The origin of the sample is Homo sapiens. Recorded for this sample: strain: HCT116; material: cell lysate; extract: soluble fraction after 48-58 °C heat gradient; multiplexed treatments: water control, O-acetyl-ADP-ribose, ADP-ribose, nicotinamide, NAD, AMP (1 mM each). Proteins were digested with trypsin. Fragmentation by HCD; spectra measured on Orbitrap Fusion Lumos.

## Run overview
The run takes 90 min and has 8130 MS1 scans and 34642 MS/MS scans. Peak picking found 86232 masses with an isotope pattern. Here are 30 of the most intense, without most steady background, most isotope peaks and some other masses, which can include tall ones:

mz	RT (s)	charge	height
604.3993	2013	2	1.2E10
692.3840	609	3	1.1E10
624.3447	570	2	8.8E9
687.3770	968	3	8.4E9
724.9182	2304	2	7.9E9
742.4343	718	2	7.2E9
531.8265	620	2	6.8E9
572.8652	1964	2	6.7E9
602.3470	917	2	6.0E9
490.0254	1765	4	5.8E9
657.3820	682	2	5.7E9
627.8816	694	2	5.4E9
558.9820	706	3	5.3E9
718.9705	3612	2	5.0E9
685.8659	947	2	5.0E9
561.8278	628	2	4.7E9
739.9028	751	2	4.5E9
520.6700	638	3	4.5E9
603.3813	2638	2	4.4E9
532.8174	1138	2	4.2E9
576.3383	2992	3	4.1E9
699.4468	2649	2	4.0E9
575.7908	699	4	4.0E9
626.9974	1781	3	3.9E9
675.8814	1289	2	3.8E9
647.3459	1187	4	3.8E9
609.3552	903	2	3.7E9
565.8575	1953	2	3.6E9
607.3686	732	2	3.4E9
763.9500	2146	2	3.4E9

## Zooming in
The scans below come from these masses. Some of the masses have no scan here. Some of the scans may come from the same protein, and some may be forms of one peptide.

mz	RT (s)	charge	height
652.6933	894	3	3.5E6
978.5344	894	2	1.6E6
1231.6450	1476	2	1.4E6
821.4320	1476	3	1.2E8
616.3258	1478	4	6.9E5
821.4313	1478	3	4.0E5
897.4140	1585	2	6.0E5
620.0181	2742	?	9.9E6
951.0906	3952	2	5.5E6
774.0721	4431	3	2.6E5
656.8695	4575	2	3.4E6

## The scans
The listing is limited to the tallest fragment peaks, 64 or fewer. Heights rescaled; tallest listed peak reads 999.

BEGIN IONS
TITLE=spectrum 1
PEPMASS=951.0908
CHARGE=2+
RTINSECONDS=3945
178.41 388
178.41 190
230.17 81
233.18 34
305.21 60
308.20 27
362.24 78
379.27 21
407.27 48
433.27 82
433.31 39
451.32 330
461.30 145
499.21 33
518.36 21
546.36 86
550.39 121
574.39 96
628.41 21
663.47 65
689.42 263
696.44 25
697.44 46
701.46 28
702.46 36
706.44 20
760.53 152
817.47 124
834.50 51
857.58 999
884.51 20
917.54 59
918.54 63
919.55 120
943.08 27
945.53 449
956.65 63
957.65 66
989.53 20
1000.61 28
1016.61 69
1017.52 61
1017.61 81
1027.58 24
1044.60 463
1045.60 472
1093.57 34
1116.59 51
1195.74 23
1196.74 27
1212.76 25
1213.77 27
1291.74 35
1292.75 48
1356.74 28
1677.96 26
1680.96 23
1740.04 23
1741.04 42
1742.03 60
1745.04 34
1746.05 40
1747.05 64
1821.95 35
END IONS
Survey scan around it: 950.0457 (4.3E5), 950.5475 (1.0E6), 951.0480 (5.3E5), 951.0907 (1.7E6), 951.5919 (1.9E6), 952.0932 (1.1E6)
Candidate: [TMTpro]-GVLDQQVPPLVK[TMTpro]
Estimated confidence: very high
Peak annotations:
ion	m/z
y1+	451.32
y2+	550.39
y3+	663.47
y4+	760.53
y5+	857.58
y6+	956.65
y8+	1212.76
b1+	362.24
b2+	461.30
b3+	574.39
b4+	689.42
b5+	817.47
b6+	945.53
b7+	1044.60
y8-NH3+	1195.74
a2+	433.31
a6+	917.54
a7+	1016.61
int PPL	308.20
int VPPL	407.27
tag ion	305.21
a6+ 13C	918.54
y6+ 13C	957.65
a7+ 13C	1017.61
b7+ 13C	1045.60
y8-NH3+ 13C	1196.74
y8+ 13C	1213.77

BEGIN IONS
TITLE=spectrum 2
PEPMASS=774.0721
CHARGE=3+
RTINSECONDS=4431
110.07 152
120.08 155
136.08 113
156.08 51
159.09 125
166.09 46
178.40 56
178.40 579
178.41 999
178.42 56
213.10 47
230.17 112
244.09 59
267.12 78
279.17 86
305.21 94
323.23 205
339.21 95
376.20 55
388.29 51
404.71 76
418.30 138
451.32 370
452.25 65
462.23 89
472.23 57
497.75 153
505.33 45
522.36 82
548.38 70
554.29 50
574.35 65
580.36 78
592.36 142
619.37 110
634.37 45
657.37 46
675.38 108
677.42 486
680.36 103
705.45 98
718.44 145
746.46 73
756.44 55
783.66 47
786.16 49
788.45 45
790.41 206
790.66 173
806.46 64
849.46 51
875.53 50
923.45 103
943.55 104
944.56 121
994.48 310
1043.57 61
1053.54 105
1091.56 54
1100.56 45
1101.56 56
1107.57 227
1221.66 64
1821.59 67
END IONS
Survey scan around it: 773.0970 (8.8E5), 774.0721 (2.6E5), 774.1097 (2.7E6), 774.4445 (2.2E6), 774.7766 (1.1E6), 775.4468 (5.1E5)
Candidate: [TMTpro]-M[Oxidation]IDAGDALIYMEPEK[TMTpro]
Estimated confidence: very high
Peak annotations:
ion	m/z
y1+	451.32
y2+	580.36
y3+	677.42
y3++	339.21
y4+	806.46
y6+	1100.56
b1+	452.25
b3+	680.36
b6+	923.45
b7+	994.48
b8+	1107.57
y4-H2O+	788.45
b5-H2O+	790.41
b8-CH4SO+	1043.57
int DAG	244.09
immonium Y	136.08
tag ion	305.21
y6+ 13C	1101.56

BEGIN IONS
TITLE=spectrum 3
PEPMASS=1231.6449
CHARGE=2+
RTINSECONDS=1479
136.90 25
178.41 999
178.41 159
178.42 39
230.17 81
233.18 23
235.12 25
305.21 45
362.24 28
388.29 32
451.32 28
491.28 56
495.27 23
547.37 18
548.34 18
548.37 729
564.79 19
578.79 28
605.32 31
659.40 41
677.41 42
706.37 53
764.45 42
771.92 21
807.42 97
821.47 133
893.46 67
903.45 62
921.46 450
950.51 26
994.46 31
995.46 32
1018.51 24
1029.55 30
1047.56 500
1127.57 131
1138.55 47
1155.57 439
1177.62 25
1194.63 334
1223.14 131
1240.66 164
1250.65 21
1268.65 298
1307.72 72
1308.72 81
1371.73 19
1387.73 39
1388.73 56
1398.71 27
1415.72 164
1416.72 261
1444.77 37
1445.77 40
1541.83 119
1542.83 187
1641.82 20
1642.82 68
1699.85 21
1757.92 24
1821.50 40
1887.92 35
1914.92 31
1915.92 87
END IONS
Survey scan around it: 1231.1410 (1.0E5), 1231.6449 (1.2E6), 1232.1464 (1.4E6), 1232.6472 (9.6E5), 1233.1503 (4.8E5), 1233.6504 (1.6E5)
Candidate: [TMTpro]-GEGGTTNPHIFPEGSEPK[TMTpro]
Estimated confidence: very high
Peak annotations:
ion	m/z
y1+	451.32
y2+	548.37
y3+	677.41
y4+	764.45
y5+	821.47
y6+	950.51
y7+	1047.56
y8+	1194.63
y9+	1307.72
y10+	1444.77
y11+	1541.83
b1+	362.24
b2+	491.28
b4+	605.32
b5+	706.37
b6+	807.42
b7+	921.46
b8+	1018.51
b9+	1155.57
b10+	1268.65
b11+	1415.72
b13+	1641.82
b16+	1914.92
y3-H2O+	659.40
y7-H2O+	1029.55
b7-H2O+	903.45
b9-NH3+	1138.55
b10-H2O+	1250.65
b11-NH3+	1398.71
a7+	893.46
a9+	1127.57
a10+	1240.66
a11+	1387.73
p-NH3++	1223.14
int PH	235.12
int PHIF	495.27
tag ion	305.21
y9+ 13C	1308.72
a11+ 13C	1388.73
b11+ 13C	1416.72
y10+ 13C	1445.77
y11+ 13C	1542.83

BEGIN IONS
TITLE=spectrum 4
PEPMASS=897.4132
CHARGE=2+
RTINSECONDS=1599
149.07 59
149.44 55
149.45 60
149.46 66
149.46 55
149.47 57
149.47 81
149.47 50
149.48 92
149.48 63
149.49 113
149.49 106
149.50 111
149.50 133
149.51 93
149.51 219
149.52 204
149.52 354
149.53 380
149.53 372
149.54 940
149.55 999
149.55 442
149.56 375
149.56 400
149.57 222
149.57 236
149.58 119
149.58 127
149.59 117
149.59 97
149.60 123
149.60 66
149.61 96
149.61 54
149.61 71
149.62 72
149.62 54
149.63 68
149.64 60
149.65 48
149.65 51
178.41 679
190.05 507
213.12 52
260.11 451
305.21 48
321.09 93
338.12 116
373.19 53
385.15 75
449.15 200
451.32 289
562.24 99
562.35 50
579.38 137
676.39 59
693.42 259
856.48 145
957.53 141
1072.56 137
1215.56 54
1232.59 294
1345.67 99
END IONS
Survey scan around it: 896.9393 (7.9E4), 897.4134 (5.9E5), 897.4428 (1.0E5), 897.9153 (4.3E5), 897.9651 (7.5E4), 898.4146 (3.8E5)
Candidate: [Acetyl]-M[Oxidation]MQIC[Carbamidomethyl]DTYNQK[TMTpro]
Estimated confidence: high
Peak annotations:
ion	m/z
y1+	451.32
y2+	579.38
y3+	693.42
y4+	856.48
y5+	957.53
y6+	1072.56
y7+	1232.59
y8+	1345.67
b1+	190.05
b2+	321.09
b3+	449.15
b4+	562.24
y2-NH3+	562.35
y3-NH3+	676.39
y7-NH3+	1215.56
b3-CH4SO+	385.15
int MQI	373.19
tag ion	305.21

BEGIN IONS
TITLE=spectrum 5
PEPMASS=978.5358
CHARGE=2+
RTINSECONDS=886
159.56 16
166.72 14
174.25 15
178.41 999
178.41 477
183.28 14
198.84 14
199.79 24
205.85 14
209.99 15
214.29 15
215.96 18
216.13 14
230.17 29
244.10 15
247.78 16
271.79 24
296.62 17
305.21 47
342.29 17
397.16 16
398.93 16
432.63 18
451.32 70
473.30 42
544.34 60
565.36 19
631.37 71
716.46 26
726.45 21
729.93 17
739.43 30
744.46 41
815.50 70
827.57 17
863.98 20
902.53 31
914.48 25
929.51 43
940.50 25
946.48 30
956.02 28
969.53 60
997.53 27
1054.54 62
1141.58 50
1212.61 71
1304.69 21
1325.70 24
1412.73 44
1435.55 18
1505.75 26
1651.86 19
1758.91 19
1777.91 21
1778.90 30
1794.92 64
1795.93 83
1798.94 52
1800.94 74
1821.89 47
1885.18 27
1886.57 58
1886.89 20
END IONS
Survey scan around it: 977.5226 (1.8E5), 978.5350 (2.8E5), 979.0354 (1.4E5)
Candidate: [TMTpro]-PAASIASGGSNSSNK[TMTpro]
Estimated confidence: very high
Peak annotations:
ion	m/z
y1+	451.32
y2+	565.36
y4+	739.43
y6+	940.50
y7+	997.53
y8+	1054.54
y9+	1141.58
y10+	1212.61
y11+	1325.70
y12+	1412.73
b2+	473.30
b3+	544.34
b4+	631.37
b5+	744.46
b6+	815.50
b7+	902.53
b12+	1304.69
b14+	1505.75
b5-H2O+	726.45
a5+	716.46
p-H2O++	969.53
tag ion	305.21

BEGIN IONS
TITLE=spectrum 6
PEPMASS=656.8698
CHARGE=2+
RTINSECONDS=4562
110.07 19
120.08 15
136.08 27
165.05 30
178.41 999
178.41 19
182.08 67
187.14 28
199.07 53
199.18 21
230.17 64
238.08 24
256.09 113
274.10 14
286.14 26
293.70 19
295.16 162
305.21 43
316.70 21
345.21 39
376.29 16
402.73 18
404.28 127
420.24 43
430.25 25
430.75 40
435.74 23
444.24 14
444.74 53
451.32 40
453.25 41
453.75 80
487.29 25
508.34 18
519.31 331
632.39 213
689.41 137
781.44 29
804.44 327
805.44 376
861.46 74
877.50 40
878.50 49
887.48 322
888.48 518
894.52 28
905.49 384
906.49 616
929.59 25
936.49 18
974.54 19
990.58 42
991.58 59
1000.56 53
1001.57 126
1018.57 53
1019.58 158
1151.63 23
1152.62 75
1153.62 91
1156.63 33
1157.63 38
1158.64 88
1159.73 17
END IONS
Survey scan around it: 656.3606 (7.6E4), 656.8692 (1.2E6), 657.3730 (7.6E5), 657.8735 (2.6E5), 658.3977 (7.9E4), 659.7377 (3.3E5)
Candidate: [TMTpro]-VDIGDTIIY
Estimated confidence: very high
Peak annotations:
ion	m/z
y1+	182.08
y2+	295.16
b1+	404.28
b2+	519.31
b3+	632.39
b4+	689.41
b5+	804.44
b6+	905.49
b7+	1018.57
b6-H2O+	887.48
b7-H2O+	1000.56
a1+	376.29
a6+	877.50
a7+	990.58
int GDT-H2O	256.09
int GDT	274.10
int DIG	286.14
immonium Y	136.08
tag ion	305.21

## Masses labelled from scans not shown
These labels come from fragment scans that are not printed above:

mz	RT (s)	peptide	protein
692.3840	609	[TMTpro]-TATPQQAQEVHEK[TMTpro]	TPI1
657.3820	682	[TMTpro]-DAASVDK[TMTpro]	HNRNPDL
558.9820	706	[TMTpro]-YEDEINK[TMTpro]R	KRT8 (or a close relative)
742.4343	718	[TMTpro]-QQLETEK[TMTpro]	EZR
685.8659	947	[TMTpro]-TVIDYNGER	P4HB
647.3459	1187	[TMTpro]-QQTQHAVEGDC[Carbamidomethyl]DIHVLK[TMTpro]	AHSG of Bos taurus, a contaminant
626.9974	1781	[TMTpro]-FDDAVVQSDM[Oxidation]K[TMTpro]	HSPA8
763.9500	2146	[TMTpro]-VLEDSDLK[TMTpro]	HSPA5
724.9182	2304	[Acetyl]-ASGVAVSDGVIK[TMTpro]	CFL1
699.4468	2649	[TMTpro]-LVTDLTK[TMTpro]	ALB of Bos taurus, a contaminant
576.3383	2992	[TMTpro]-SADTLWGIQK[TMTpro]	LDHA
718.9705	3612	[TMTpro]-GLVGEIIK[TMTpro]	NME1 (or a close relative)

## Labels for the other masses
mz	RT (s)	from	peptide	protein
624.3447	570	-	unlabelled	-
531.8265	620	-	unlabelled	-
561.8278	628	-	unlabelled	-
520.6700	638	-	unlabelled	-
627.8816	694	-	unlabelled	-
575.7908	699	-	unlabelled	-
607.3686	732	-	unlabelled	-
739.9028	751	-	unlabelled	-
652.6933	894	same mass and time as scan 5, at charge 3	[TMTpro]-PAASIASGGSNSSNK[TMTpro]	SMARCA5
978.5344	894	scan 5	[TMTpro]-PAASIASGGSNSSNK[TMTpro]	SMARCA5
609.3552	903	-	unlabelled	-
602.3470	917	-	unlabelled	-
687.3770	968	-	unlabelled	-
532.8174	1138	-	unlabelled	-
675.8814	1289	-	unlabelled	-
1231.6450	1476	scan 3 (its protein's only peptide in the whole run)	[TMTpro]-GEGGTTNPHIFPEGSEPK[TMTpro]	OTUB1 (rests on one peptide)
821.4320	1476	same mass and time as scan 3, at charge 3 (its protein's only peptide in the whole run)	[TMTpro]-GEGGTTNPHIFPEGSEPK[TMTpro]	OTUB1 (rests on one peptide)
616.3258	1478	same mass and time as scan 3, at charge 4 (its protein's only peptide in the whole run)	[TMTpro]-GEGGTTNPHIFPEGSEPK[TMTpro]	OTUB1 (rests on one peptide)
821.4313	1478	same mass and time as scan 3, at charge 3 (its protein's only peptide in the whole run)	[TMTpro]-GEGGTTNPHIFPEGSEPK[TMTpro]	OTUB1 (rests on one peptide)
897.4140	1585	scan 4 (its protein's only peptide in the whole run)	[Acetyl]-M[Oxidation]MQIC[Carbamidomethyl]DTYNQK[TMTpro]	MID1IP1 (rests on one peptide)
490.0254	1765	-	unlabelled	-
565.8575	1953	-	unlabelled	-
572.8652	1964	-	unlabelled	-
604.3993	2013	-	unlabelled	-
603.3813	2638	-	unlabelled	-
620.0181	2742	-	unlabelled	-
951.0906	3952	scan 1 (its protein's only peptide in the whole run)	[TMTpro]-GVLDQQVPPLVK[TMTpro]	HFE (rests on one peptide)
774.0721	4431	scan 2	[TMTpro]-M[Oxidation]IDAGDALIYMEPEK[TMTpro]	LARS1
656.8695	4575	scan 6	[TMTpro]-VDIGDTIIY	LARS1

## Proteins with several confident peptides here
- Scans 2 and 6: 2 peptides of Leucine--tRNA ligase, cytoplasmic (LARS1, Q9P2J5). These scans cover residues 498-512 and 1165-1173 of its 1176 residues.